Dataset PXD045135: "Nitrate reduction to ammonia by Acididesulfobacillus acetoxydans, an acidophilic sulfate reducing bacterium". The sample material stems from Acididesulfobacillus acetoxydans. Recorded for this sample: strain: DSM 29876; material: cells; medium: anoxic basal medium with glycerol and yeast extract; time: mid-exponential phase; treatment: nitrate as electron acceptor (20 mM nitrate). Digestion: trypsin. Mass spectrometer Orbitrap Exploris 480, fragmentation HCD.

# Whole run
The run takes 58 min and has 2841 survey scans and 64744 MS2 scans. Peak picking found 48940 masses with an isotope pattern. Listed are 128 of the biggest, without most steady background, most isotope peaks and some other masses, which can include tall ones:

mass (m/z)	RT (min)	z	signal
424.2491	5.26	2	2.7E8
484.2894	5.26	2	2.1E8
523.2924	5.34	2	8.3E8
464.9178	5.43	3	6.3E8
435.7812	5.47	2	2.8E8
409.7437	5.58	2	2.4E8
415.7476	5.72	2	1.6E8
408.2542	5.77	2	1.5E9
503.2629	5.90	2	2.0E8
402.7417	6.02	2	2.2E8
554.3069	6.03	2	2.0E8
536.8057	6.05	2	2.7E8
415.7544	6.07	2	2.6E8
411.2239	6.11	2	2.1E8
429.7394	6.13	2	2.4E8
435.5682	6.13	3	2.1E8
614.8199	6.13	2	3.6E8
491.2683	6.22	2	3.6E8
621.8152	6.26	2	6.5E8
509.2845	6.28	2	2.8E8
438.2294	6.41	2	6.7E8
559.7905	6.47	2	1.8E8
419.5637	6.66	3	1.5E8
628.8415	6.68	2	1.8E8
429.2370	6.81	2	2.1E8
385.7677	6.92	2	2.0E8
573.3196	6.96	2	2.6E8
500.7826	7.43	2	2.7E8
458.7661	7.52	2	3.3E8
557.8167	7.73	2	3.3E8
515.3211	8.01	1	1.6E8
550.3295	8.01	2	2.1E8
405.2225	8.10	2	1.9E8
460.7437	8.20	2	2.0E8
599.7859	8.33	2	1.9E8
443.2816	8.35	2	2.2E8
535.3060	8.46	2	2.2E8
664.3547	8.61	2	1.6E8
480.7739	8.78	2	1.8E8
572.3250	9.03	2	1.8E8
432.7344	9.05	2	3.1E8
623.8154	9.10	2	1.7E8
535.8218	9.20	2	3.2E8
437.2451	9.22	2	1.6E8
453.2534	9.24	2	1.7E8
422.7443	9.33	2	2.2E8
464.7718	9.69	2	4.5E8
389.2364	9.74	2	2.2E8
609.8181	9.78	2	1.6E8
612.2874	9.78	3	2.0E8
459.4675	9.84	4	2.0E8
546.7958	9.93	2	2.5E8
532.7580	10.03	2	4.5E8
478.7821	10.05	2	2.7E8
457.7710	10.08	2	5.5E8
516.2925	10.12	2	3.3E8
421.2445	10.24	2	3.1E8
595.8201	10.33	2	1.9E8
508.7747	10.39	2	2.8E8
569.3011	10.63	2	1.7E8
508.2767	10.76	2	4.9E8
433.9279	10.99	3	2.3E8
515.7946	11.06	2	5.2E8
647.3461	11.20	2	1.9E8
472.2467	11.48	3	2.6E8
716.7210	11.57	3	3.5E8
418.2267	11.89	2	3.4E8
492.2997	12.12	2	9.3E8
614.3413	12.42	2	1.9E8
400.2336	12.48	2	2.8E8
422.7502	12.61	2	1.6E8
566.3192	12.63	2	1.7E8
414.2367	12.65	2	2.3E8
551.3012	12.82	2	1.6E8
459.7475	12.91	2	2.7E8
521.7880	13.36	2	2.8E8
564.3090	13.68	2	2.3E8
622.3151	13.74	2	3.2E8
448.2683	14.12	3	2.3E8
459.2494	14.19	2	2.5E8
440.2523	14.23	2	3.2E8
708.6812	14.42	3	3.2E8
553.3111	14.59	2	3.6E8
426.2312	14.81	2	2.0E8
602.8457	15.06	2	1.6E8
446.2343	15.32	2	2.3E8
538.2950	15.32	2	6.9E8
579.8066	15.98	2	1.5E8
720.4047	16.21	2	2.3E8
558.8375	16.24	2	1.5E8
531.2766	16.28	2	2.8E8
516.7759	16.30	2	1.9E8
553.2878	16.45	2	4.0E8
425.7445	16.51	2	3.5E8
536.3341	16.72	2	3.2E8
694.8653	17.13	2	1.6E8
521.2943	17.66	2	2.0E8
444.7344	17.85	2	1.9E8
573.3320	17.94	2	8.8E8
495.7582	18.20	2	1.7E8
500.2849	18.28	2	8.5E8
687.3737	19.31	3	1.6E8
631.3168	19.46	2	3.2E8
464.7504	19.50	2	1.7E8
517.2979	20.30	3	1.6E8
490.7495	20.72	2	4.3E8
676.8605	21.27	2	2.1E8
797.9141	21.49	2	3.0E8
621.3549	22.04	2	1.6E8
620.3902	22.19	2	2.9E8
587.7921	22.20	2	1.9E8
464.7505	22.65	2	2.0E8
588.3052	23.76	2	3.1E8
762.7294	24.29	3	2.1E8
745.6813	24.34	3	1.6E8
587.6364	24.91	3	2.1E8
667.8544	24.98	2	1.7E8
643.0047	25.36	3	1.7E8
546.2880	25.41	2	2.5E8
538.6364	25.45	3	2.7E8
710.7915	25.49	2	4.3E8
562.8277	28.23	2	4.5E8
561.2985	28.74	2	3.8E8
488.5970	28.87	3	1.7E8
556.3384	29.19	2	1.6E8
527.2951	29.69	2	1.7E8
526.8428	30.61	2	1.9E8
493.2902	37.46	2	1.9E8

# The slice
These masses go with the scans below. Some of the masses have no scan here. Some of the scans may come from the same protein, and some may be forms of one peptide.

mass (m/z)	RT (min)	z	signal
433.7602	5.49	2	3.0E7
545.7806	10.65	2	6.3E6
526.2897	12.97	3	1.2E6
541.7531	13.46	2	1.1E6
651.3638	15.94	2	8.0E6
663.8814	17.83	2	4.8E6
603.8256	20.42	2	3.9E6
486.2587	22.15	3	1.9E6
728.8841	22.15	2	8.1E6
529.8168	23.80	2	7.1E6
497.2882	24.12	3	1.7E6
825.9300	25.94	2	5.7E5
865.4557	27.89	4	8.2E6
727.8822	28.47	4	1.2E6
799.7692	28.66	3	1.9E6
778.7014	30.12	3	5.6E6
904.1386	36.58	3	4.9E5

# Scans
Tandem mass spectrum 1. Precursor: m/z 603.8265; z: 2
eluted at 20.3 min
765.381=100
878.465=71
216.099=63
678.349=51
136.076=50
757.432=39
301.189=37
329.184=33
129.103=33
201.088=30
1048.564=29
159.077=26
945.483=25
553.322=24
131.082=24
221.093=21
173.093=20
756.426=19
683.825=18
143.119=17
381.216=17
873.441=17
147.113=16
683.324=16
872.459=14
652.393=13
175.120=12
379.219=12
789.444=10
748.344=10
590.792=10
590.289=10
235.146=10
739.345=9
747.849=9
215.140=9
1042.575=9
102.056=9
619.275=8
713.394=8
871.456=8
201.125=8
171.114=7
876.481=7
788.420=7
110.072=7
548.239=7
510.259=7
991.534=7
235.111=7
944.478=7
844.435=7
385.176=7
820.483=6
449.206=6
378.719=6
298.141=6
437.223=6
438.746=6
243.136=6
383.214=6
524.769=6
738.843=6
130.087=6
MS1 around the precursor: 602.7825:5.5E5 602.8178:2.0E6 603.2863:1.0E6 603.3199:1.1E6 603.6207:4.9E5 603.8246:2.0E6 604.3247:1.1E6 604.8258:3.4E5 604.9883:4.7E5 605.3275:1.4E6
Fragment annotation:
| m/z | ion |
|---|---|
| 147.113 | y1 |
| 381.216 | y3 |
| 510.259 | y4 |
| 678.349 | y6 |
| 765.381 | y7 |
| 878.465 | y8 |
| 1048.564 | y10 |
| 159.077 | b2 |
| 216.099 | b3 |
| 329.184 | b4 |
| 129.103 | y1-H2O |
| 130.087 | y1-NH3 |
| 201.125 | y2-NH3 |
| 131.082 | a2 |
| 301.189 | a4 |
| 143.119 | GL-CO internal |
| 171.114 | GL internal |
| 235.111 | YA internal |
| 298.141 | PAE internal |
| 385.176 | SPAE internal |
| 102.056 | E immonium |
| 136.076 | Y immonium |
Ranked matches:
1) SAGLISPAEYAK (secure)
Probable co-eluting peptide: AEIEGEMGDSHVGLHAR, 3+, precursor 603.29. Ions: y1 175.120, b2 201.088, y3 383.214, y5 553.322, y6 652.393, y8 876.481

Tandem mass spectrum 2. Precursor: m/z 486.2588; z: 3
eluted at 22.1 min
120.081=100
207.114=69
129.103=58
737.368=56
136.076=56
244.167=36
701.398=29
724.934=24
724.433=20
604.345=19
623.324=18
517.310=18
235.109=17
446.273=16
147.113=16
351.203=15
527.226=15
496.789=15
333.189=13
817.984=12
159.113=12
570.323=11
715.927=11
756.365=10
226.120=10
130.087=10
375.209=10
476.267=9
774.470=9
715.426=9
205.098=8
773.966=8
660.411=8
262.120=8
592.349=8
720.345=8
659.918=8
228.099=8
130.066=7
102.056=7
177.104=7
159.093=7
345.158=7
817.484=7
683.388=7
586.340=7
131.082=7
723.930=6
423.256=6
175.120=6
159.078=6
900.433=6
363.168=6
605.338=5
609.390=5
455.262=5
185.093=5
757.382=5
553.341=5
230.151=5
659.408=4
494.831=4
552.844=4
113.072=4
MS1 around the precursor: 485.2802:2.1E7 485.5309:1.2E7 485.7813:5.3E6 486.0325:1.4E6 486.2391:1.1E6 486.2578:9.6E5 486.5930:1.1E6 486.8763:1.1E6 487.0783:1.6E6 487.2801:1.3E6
Fragment annotation:
| m/z | ion |
|---|---|
| 175.120 | y1 |
| 333.189 | y3 |
| 446.273 | y4 |
| 517.310 | y5 |
| 604.345 | y6 |
| 701.398 | y7 |
| 351.203 | y7^2 |
| 230.151 | b2 |
| 455.262 | b4 |
| 756.365 | b6 |
| 586.340 | y6-H2O |
| 683.388 | y7-H2O |
| 623.324 | b5-H2O |
| 159.093 | W immonium |
Ranked matches:
1) KTPQWDPSALTGR (secure)

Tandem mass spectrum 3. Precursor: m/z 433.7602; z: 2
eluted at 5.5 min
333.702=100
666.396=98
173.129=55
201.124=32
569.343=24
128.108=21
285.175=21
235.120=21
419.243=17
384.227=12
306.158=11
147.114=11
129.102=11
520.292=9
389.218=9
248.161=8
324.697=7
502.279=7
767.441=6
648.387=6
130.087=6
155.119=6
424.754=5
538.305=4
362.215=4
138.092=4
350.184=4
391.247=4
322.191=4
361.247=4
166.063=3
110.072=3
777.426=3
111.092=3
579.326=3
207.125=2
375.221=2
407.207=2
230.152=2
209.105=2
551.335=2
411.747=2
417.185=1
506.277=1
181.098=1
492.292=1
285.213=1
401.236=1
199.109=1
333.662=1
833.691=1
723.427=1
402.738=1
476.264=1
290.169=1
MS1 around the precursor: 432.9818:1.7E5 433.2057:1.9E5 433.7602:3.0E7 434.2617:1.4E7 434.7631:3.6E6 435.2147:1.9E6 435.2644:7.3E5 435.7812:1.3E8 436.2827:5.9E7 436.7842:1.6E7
Fragment annotation:
| m/z | ion |
|---|---|
| 147.114 | y1 |
| 248.161 | y2 |
| 361.247 | y3 |
| 569.343 | y5 |
| 285.175 | y5^2 |
| 666.396 | y6 |
| 333.702 | y6^2 |
| 767.441 | y7 |
| 384.227 | y7^2 |
| 201.124 | b2 |
| 506.277 | b5 |
| 129.102 | y1-H2O |
| 130.087 | y1-NH3 |
| 230.152 | y2-H2O |
| 551.335 | y5-H2O |
| 648.387 | y6-H2O |
| 324.697 | y6-H2O^2 |
| 375.221 | y7-H2O^2 |
| 173.129 | a2 |
| 424.754 | precursor-H2O^2 |
| 181.098 | TP-H2O internal |
| 199.109 | TP internal |
| 207.125 | PH-CO internal |
| 209.105 | HA internal |
| 235.120 | PH internal |
| 306.158 | PHA internal |
| 322.191 | HAI internal |
| 407.207 | TPHA internal |
| 419.243 | PHAI internal |
| 520.292 | PHAIT internal |
| 110.072 | H immonium |
Ranked matches:
1) VTPHAITK (secure)

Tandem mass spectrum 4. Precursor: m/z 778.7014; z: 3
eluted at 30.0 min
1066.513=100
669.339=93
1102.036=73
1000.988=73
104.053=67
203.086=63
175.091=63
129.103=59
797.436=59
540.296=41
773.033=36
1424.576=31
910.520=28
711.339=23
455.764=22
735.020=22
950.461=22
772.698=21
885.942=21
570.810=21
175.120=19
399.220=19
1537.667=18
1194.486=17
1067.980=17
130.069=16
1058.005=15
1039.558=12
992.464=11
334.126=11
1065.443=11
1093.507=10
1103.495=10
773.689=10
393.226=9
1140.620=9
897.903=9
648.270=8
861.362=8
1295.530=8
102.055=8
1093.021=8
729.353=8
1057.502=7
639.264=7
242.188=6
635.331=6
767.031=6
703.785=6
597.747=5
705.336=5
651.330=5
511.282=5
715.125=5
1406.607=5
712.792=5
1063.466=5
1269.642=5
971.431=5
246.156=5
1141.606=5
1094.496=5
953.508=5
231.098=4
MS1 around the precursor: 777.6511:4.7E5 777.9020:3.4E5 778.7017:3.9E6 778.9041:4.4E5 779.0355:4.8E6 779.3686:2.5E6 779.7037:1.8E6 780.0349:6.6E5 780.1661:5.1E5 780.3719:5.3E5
Fragment annotation:
| m/z | ion |
|---|---|
| 175.120 | y1 |
| 246.156 | y2 |
| 393.226 | y3 |
| 540.296 | y4 |
| 669.339 | y5 |
| 797.436 | y6 |
| 399.220 | y6^2 |
| 910.520 | y7 |
| 455.764 | y7^2 |
| 1039.558 | y8 |
| 1140.620 | y9 |
| 570.810 | y9^2 |
| 1269.642 | y10 |
| 635.331 | y10^2 |
| 885.942 | y14^2 |
| 950.461 | y15^2 |
| 1000.988 | y16^2 |
| 1066.513 | y17^2 |
| 711.339 | y17^3 |
| 1102.036 | y18^2 |
| 735.020 | y18^3 |
| 203.086 | b2 |
| 334.126 | b3 |
| 1065.443 | b9 |
| 1194.486 | b10 |
| 597.747 | b10^2 |
| 1295.530 | b11 |
| 648.270 | b11^2 |
| 1424.576 | b12 |
| 712.792 | b12^2 |
| 1537.667 | b13 |
| 897.903 | b15^2 |
| 971.431 | b16^2 |
| 651.330 | y5-H2O |
| 511.282 | y8-H2O^2 |
| 992.464 | y16-NH3^2 |
| 1057.502 | y17-H2O^2 |
| 1058.005 | y17-NH3^2 |
| 1093.021 | y18-H2O^2 |
| 1093.507 | y18-NH3^2 |
| 639.264 | b11-H2O^2 |
| 703.785 | b12-H2O^2 |
| 175.091 | a2 |
| 772.698 | precursor-H2O^3 |
| 773.033 | precursor-NH3^3 |
| 231.098 | TE internal |
| 242.188 | LK internal |
| 102.055 | E immonium |
| 104.053 | M immonium |
Ranked matches:
1) MAMTESREEETELKEFFAR (secure)

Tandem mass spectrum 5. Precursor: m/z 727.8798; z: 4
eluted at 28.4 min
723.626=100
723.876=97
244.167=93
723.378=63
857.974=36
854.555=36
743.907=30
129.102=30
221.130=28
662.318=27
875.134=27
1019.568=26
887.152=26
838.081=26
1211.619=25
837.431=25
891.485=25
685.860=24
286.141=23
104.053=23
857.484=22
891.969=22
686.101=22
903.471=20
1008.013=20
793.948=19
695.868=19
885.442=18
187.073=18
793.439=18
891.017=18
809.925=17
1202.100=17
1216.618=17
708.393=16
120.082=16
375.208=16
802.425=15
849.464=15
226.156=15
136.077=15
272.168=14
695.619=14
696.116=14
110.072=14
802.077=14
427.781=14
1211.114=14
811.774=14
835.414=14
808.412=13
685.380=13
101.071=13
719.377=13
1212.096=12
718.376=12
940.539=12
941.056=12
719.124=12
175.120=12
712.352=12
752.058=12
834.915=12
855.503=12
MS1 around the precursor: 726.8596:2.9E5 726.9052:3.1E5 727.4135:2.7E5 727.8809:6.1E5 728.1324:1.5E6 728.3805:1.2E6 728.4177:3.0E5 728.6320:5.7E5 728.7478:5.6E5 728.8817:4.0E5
Fragment annotation:
| m/z | ion |
|---|---|
| 244.167 | y2 |
| 375.208 | y3 |
| 708.393 | y13^2 |
| 743.907 | y14^2 |
| 793.439 | y15^2 |
| 857.484 | y17^2 |
| 1008.013 | y20^2 |
| 837.431 | y24^3 |
| 875.134 | y25^3 |
| 695.619 | y27^4 |
| 187.073 | b2 |
| 286.141 | b3 |
| 662.318 | b13^2 |
| 1211.114 | b24^2 |
| 129.102 | y1-H2O |
| 226.156 | y2-H2O |
| 1202.100 | b24-H2O^2 |
| 723.378 | precursor-H2O^4 |
| 723.626 | precursor-NH3^4 |
| 101.071 | Q immonium |
| 104.053 | M immonium |
| 110.072 | H immonium |
| 695.868 | y27^4+i |
| 696.116 | y27^4+2i |
| 723.876 | precursor-NH3^4+i |
| 1211.619 | b24^2+i |
Ranked matches:
1) EGVIKETHGDEGAVAGATREALTQIMPK (probable)

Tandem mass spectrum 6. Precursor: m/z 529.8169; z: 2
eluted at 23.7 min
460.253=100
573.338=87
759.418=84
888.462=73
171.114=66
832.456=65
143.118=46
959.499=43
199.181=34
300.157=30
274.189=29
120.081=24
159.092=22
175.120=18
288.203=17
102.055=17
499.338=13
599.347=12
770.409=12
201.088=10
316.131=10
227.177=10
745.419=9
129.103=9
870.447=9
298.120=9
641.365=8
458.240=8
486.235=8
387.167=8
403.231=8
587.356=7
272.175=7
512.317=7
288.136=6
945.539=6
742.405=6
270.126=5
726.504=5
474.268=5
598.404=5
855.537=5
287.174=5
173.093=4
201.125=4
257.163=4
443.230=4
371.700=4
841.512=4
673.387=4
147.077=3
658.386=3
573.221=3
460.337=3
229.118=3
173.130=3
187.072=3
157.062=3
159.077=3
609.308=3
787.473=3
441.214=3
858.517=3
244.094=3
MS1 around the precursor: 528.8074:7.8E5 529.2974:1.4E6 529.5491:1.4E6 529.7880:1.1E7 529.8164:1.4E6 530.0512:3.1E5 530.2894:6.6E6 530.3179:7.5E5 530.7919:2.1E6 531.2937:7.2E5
Fragment annotation:
| m/z | ion |
|---|---|
| 175.120 | y1 |
| 288.203 | y2 |
| 403.231 | y3 |
| 474.268 | y4 |
| 587.356 | y5 |
| 658.386 | y6 |
| 745.419 | y7 |
| 832.456 | y8 |
| 945.539 | y9 |
| 227.177 | b2 |
| 641.365 | y6-NH3 |
| 199.181 | a2 |
Ranked matches:
1) IISSAIADLR (secure)
Probable co-eluting peptide: VAEWIGEVR, 2+, precursor 529.79. Ions: b2 171.114, y2 274.189, b3 300.157, y4 460.253, b4 486.235, y5 573.338, y6 759.418, y7 888.462, y8 959.499

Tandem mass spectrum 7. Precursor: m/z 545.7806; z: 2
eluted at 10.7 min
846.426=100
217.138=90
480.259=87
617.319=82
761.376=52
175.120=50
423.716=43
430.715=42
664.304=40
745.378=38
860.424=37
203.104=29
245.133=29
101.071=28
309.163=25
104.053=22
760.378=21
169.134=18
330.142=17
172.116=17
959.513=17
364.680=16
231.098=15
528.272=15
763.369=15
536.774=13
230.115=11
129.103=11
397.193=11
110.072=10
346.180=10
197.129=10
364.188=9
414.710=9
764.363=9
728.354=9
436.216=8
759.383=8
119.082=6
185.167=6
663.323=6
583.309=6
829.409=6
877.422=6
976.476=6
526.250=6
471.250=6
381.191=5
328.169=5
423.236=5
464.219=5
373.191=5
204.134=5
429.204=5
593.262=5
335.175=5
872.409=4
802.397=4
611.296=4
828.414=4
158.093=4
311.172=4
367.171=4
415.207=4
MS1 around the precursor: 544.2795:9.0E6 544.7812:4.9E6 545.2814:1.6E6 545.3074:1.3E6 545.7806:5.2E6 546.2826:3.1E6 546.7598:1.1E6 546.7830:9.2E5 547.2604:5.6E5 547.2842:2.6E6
Fragment annotation:
| m/z | ion |
|---|---|
| 175.120 | y1 |
| 423.236 | y3 |
| 480.259 | y4 |
| 617.319 | y5 |
| 309.163 | y5^2 |
| 745.378 | y6 |
| 373.191 | y6^2 |
| 846.426 | y7 |
| 423.716 | y7^2 |
| 959.513 | y8 |
| 245.133 | b2 |
| 346.180 | b3 |
| 611.296 | b5 |
| 158.093 | y1-NH3 |
| 728.354 | y6-NH3 |
| 364.188 | y6-H2O^2 |
| 364.680 | y6-NH3^2 |
| 828.414 | y7-H2O |
| 414.710 | y7-H2O^2 |
| 415.207 | y7-NH3^2 |
| 471.250 | y8-H2O^2 |
| 328.169 | b3-H2O |
| 217.138 | a2 |
| 583.309 | a5 |
| 536.774 | precursor-H2O^2 |
| 230.115 | TQ internal |
| 367.171 | TQH internal |
| 101.071 | Q immonium |
| 104.053 | M immonium |
| 110.072 | H immonium |
Ranked matches:
1) MLTQHGFTR (secure)

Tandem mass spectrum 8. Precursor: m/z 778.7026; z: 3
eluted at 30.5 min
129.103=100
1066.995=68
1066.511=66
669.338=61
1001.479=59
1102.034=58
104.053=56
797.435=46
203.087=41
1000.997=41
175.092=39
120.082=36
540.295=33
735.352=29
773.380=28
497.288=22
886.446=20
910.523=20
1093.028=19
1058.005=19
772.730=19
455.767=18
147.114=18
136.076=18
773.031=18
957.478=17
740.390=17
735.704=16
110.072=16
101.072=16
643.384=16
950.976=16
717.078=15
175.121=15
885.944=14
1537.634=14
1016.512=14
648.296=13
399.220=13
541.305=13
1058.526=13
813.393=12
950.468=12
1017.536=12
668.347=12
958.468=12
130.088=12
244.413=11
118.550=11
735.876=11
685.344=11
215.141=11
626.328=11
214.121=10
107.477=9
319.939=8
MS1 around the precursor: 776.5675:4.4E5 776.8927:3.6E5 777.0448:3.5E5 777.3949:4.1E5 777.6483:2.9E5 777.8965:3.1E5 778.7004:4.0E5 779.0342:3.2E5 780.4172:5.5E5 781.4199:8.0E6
Same precursor as scan 4. Recurring here: that scan's y6^2, y7, y7^2, y14^2, y15^2, y16^2, y17^2 and y18^2.
Fragment annotation:
| m/z | ion |
|---|---|
| 175.121 | y1 |
| 540.295 | y4 |
| 669.338 | y5 |
| 797.435 | y6 |
| 399.220 | y6^2 |
| 910.523 | y7 |
| 455.767 | y7^2 |
| 885.944 | y14^2 |
| 950.468 | y15^2 |
| 1000.997 | y16^2 |
| 1066.511 | y17^2 |
| 1102.034 | y18^2 |
| 203.087 | b2 |
| 1537.634 | b13 |
| 626.328 | y10-H2O^2 |
| 1058.005 | y17-NH3^2 |
| 1093.028 | y18-H2O^2 |
| 175.092 | a2 |
| 773.031 | precursor-NH3^3 |
| 104.053 | M immonium |
| 120.082 | F immonium |
| 886.446 | y14^2+i |
| 950.976 | y15^2+i |
Ranked matches:
1) MAMTESREEETELKEFFAR (secure)

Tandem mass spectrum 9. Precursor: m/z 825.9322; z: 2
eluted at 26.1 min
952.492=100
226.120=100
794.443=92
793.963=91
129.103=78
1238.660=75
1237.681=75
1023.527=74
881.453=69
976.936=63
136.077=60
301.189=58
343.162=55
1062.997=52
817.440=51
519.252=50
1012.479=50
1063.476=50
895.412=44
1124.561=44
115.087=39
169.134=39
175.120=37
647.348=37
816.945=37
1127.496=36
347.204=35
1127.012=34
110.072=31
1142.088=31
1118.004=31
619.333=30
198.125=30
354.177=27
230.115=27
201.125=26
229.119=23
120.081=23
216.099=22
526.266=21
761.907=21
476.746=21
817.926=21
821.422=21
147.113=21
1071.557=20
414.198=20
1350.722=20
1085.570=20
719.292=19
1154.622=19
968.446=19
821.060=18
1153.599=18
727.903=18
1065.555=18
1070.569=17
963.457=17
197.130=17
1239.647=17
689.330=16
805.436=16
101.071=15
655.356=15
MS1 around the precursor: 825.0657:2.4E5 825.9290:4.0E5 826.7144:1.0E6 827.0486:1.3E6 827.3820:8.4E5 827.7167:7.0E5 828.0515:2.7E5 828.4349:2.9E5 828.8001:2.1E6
Fragment annotation:
| m/z | ion |
|---|---|
| 147.113 | y1 |
| 619.333 | y10^2 |
| 229.119 | b2 |
| 343.162 | b3 |
| 414.198 | b4 |
| 129.103 | y1-H2O |
| 201.125 | a2 |
| 101.071 | Q immonium |
| 120.081 | F immonium |
| 136.077 | Y immonium |
Ranked matches:
1) DLNAPFNYVDQVKK (favoured)

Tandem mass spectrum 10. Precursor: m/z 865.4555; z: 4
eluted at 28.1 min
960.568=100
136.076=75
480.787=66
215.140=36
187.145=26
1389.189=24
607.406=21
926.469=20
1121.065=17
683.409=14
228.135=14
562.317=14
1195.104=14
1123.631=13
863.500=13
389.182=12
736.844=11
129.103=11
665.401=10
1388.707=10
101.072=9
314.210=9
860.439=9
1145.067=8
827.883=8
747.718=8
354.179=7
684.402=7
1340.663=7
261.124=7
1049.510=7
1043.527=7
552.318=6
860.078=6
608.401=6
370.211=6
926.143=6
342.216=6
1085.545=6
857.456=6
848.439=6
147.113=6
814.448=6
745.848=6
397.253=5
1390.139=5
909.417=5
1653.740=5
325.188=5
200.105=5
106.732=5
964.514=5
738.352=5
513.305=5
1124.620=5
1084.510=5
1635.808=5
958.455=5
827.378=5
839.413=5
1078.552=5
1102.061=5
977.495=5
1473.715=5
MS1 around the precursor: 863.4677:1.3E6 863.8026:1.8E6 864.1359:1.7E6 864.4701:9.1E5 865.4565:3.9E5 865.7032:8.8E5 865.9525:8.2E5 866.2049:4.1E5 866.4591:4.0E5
Fragment annotation:
| m/z | ion |
|---|---|
| 147.113 | y1 |
| 397.253 | y3 |
| 863.500 | y8 |
| 960.568 | y9 |
| 480.787 | y9^2 |
| 1123.631 | y10 |
| 562.317 | y10^2 |
| 1145.067 | y21^2 |
| 839.413 | y23^3 |
| 1388.707 | y25^2 |
| 926.143 | y25^3 |
| 1473.715 | y27^2 |
| 215.140 | b2 |
| 314.210 | b3 |
| 513.305 | b5 |
| 683.409 | b7 |
| 129.103 | y1-H2O |
| 552.318 | b6-H2O |
| 665.401 | b7-H2O |
| 1078.552 | b21-NH3^2 |
| 187.145 | a2 |
| 200.105 | QA internal |
| 228.135 | VQ internal |
| 261.124 | PY internal |
| 354.179 | PGAQ internal |
| 370.211 | QAGL internal |
| 389.182 | PYQ internal |
| 738.352 | PYQVSY internal |
| 101.072 | Q immonium |
| 136.076 | Y immonium |
Ranked matches:
1) TLVQAGLPYQVSYTHPASSATYYPGAQPLHIK (probable)

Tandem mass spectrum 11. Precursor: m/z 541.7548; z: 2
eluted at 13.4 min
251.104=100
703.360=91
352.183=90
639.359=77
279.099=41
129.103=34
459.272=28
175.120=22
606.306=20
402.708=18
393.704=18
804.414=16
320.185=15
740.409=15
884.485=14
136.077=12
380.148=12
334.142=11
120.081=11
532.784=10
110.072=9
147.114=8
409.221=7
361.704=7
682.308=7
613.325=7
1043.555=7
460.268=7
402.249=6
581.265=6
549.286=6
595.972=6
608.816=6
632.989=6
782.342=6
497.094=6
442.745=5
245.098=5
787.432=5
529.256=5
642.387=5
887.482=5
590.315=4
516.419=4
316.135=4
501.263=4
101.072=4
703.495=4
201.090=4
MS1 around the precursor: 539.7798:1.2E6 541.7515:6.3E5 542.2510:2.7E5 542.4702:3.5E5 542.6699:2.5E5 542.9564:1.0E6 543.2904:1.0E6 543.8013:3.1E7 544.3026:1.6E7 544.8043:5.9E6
Fragment annotation:
| m/z | ion |
|---|---|
| 175.120 | y1 |
| 402.249 | y3 |
| 459.272 | y4 |
| 606.306 | y5 |
| 703.360 | y6 |
| 352.183 | y6^2 |
| 804.414 | y7 |
| 402.708 | y7^2 |
| 279.099 | b2 |
| 380.148 | b3 |
| 639.359 | y6-CH4SO |
| 320.185 | y6-CH4SO^2 |
| 740.409 | y7-CH4SO |
| 393.704 | y7-H2O^2 |
| 251.104 | a2 |
| 245.098 | PM[+15.9949] internal |
| 136.077 | Y immonium |
Ranked matches:
1) DYTPM[+15.9949]GLNR (secure)

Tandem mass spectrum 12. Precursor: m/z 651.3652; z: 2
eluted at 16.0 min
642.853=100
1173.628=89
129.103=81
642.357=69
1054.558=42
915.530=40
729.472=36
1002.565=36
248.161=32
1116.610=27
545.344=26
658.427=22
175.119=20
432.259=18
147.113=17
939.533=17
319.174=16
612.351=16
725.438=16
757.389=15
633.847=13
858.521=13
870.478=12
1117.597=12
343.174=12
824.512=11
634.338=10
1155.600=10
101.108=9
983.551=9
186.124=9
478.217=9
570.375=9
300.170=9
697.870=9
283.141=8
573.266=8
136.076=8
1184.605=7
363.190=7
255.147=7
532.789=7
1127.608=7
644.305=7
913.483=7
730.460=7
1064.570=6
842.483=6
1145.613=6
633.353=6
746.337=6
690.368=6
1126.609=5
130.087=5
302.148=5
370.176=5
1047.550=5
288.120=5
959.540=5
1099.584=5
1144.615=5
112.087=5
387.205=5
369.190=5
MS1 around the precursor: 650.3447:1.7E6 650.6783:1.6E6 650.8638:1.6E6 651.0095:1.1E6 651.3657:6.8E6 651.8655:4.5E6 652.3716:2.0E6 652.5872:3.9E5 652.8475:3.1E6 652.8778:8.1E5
Fragment annotation:
| m/z | ion |
|---|---|
| 175.119 | y1 |
| 319.174 | y3 |
| 432.259 | y4 |
| 545.344 | y5 |
| 658.427 | y6 |
| 729.472 | y7 |
| 858.521 | y8 |
| 915.530 | y9 |
| 1002.565 | y10 |
| 1116.610 | y11 |
| 1173.628 | y12 |
| 186.124 | b2 |
| 300.170 | b3 |
| 387.205 | b4 |
| 573.266 | b6 |
| 644.305 | b7 |
| 757.389 | b8 |
| 870.478 | b9 |
| 983.551 | b10 |
| 1127.608 | b12 |
| 302.148 | y3-NH3 |
| 1099.584 | y11-NH3 |
| 1155.600 | y12-H2O |
| 283.141 | b3-NH3 |
| 369.190 | b4-H2O |
| 370.176 | b4-NH3 |
| 101.108 | a1 |
| 842.483 | a9 |
| 642.357 | precursor-H2O^2 |
| 642.853 | precursor-NH3^2 |
| 112.087 | R-NH3 immonium |
Ranked matches:
1) KGNSGEALLLSGR (secure)
Probable co-eluting peptide: RADGIVLVDDTK, 2+, precursor 651.36. Ions: y1 147.113, y2 248.161, b3 343.174, y3 363.190, y4 478.217, b6 612.351, y6 690.368, b7 725.438, b9 939.533, b10 1054.558, y11 1145.613

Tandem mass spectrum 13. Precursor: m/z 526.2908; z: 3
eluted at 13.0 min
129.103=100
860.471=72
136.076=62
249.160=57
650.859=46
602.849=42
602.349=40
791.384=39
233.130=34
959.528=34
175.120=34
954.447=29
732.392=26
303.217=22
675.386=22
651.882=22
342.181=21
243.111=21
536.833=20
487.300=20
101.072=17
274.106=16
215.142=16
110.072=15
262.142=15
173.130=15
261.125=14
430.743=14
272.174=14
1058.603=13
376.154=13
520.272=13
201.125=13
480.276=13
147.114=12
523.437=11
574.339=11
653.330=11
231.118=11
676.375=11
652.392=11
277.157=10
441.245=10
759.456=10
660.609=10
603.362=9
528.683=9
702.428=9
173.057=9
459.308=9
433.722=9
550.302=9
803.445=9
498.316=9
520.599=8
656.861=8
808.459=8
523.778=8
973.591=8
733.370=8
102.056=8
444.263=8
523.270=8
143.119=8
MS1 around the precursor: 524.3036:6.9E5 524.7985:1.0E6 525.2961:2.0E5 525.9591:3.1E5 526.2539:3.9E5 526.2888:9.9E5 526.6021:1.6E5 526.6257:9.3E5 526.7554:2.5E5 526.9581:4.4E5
Fragment annotation:
| m/z | ion |
|---|---|
| 175.120 | y1 |
| 303.217 | y2 |
| 574.339 | y5 |
| 675.386 | y6 |
| 803.445 | y7 |
| 860.471 | y8 |
| 430.743 | y8^2 |
| 959.528 | y9 |
| 480.276 | y9^2 |
| 1058.603 | y10 |
| 650.859 | y13^2 |
| 732.392 | y14^2 |
| 277.157 | b2 |
| 249.160 | a2 |
| 243.111 | GGQ internal |
| 342.181 | GGQV internal |
| 101.072 | Q immonium |
| 136.076 | Y immonium |
Ranked matches:
1) LYGGQVVGQTGVDKR (secure)

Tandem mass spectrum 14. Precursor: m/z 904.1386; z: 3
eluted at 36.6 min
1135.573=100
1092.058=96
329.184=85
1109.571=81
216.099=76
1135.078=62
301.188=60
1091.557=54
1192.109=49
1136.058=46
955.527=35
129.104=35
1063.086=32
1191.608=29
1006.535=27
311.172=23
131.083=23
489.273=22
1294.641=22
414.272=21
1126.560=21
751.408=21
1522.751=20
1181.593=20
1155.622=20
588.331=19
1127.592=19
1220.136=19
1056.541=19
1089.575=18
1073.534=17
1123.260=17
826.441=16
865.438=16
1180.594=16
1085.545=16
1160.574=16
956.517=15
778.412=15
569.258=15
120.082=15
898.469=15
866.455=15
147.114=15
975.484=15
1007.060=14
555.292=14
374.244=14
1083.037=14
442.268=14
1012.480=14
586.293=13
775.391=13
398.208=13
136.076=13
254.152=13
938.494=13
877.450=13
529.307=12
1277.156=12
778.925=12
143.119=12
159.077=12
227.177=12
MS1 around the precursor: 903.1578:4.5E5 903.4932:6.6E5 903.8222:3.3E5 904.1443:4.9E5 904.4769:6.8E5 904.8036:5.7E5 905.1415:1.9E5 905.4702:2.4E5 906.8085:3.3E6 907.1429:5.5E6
Against scan 1, this peptide measures about 1503.76 Da heavier. The peaks in common include scan 1's b2, b3, b4 and y1.
Fragment annotation:
| m/z | ion |
|---|---|
| 147.114 | y1 |
| 374.244 | y3 |
| 489.273 | y4 |
| 588.331 | y5 |
| 751.408 | y6 |
| 865.438 | y7 |
| 1109.571 | y9 |
| 555.292 | y9^2 |
| 1180.594 | y10 |
| 1294.641 | y11 |
| 1522.751 | y13 |
| 1091.557 | y19^2 |
| 1135.078 | y20^2 |
| 1191.608 | y21^2 |
| 159.077 | b2 |
| 216.099 | b3 |
| 329.184 | b4 |
| 442.268 | b5 |
| 529.307 | b6 |
| 826.441 | b9 |
| 129.104 | y1-H2O |
| 1083.037 | y19-NH3^2 |
| 1126.560 | y20-NH3^2 |
| 311.172 | b4-H2O |
| 586.293 | b12-NH3^2 |
| 1160.574 | b22-NH3^2 |
| 131.083 | a2 |
| 301.188 | a4 |
| 414.272 | a5 |
| 898.469 | precursor-NH3^3 |
| 227.177 | LI internal |
| 120.082 | F immonium |
| 136.076 | Y immonium |
| 1092.058 | y19^2+i |
| 1135.573 | y20^2+i |
| 1181.593 | y10+i |
| 1192.109 | y21^2+i |
Ranked matches:
1) SAGLISPAEYAKDLNAPFNYVDQVK (secure)

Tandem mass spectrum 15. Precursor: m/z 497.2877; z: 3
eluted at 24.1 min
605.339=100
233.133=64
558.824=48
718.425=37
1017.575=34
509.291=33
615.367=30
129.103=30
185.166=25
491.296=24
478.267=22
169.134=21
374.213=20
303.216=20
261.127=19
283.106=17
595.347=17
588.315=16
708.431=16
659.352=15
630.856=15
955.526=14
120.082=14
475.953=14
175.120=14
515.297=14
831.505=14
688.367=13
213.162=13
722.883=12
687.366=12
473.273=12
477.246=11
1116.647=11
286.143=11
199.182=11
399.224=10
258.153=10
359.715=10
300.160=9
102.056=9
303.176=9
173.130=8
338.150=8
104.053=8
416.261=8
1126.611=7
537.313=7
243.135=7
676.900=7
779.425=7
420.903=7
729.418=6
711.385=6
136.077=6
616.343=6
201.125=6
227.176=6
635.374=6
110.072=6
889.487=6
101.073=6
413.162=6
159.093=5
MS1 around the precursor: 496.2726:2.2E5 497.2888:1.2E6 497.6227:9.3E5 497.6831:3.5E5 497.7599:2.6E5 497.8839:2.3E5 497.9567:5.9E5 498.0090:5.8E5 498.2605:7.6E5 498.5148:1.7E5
Fragment annotation:
| m/z | ion |
|---|---|
| 303.216 | y2 |
| 491.296 | y4 |
| 605.339 | y5 |
| 303.176 | y5^2 |
| 718.425 | y6 |
| 359.715 | y6^2 |
| 831.505 | y7 |
| 416.261 | y7^2 |
| 1017.575 | y9 |
| 509.291 | y9^2 |
| 1116.647 | y10 |
| 558.824 | y10^2 |
| 615.367 | y11^2 |
| 261.127 | b2 |
| 374.213 | b3 |
| 659.352 | b6 |
| 129.103 | y1-H2O |
| 588.315 | y5-NH3 |
| 595.347 | b6-CH4SO |
| 708.431 | b7-CH4SO |
| 233.133 | a2 |
| 475.953 | precursor-CH4SO^3 |
| 185.166 | IV-CO internal |
| 199.182 | II-CO internal |
| 213.162 | IV internal |
| 227.176 | II internal |
| 243.135 | EL internal |
| 286.143 | VGE internal |
| 399.224 | IVGE internal |
| 102.056 | E immonium |
| 104.053 | M immonium |
Ranked matches:
1) M[+15.9949]IIVGELINSTRK (probable)

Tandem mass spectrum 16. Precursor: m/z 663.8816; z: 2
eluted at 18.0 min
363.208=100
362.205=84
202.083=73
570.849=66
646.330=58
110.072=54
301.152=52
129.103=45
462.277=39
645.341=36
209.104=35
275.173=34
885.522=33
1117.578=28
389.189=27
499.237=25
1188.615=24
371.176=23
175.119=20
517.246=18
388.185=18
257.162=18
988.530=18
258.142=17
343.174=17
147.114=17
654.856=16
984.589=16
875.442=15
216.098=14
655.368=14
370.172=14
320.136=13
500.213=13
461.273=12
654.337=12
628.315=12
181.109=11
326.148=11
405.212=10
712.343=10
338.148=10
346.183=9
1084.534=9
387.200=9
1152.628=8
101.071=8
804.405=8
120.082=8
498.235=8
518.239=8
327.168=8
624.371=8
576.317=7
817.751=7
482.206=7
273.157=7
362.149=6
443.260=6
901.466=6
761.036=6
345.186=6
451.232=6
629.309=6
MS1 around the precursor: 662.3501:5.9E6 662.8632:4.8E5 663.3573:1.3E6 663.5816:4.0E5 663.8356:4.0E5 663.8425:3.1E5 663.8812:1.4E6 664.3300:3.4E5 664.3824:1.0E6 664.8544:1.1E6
Fragment annotation:
| m/z | ion |
|---|---|
| 175.119 | y1 |
| 885.522 | y9 |
| 443.260 | y9^2 |
| 984.589 | y10 |
| 570.849 | y11^2 |
| 343.174 | b3 |
| 462.277 | b9^2 |
| 1152.628 | b12 |
| 387.200 | y4-NH3 |
| 326.148 | b3-NH3 |
| 655.368 | precursor-NH3^2 |
Ranked matches:
1) ADRVPSLALGTAR (probable)
Probable co-eluting peptide: HAELAEQLGMAR, 2+, precursor 663.34. Ions: b2 209.104, b3 338.148, b4 451.232, y7 804.405, y8 875.442, y9 988.530, y10 1117.578, y11 1188.615

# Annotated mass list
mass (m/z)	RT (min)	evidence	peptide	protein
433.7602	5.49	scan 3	VTPHAITK	Penicillin-binding protein 1A (A0A8S0Y3L3)
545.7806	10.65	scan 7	MLTQHGFTR	Coenzyme A disulfide reductase (A0A8S0Y3U5)
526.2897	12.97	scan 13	LYGGQVVGQTGVDKR	Coenzyme A disulfide reductase (A0A8S0Y3U5)
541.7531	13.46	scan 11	DYTPM[+15.9949]GLNR	Penicillin-binding protein 1A (A0A8S0Y3L3)
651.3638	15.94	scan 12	KGNSGEALLLSGR	Coenzyme A disulfide reductase (A0A8S0Y3U5)
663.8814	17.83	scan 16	ADRVPSLALGTAR	Penicillin-binding protein 1A (A0A8S0Y3L3)
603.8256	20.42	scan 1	SAGLISPAEYAK	Penicillin-binding protein 1A (A0A8S0Y3L3)
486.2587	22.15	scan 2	KTPQWDPSALTGR	Penicillin-binding protein 1A (A0A8S0Y3L3)
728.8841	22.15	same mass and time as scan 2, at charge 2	KTPQWDPSALTGR	Penicillin-binding protein 1A (A0A8S0Y3L3)
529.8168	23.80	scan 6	IISSAIADLR	Penicillin-binding protein 1A (A0A8S0Y3L3)
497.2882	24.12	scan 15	M[+15.9949]IIVGELINSTRK	Pterin binding enzyme (A0A8S0Y358)
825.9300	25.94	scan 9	DLNAPFNYVDQVKK (uncertain)	Penicillin-binding protein 1A (A0A8S0Y3L3), if the peptide is right
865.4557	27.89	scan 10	TLVQAGLPYQVSYTHPASSATYYPGAQPLHIK	Coenzyme A disulfide reductase (A0A8S0Y3U5)
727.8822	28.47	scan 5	EGVIKETHGDEGAVAGATREALTQIMPK	Hut operon positive regulatory protein (A0A8S0W3V9)
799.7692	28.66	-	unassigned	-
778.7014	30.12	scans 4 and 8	MAMTESREEETELKEFFAR	Hut operon positive regulatory protein (A0A8S0W3V9)
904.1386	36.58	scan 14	SAGLISPAEYAKDLNAPFNYVDQVK	Penicillin-binding protein 1A (A0A8S0Y3L3)

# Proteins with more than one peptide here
- Scans 1, 2, 3, 6, 11, 14 and 16: 7 peptides of Penicillin-binding protein 1A (DEACI_2858, A0A8S0Y3L3). These scans cover residues 47-59, 116-125, 248-272, 372-380, 485-497 and 517-524 of its 887 residues. Scan 9 may belong here too.
- Scans 4, 5 and 8: 2 peptides of Hut operon positive regulatory protein (DEACI_2584, A0A8S0W3V9). These scans cover residues 15-33 and 65-92 of its 141 residues.
- Scans 7, 10, 12 and 13: 4 peptides of Coenzyme A disulfide reductase (DEACI_2816, A0A8S0Y3U5). These scans cover residues 222-234, 349-380, 390-404 and 526-534 of its 561 residues.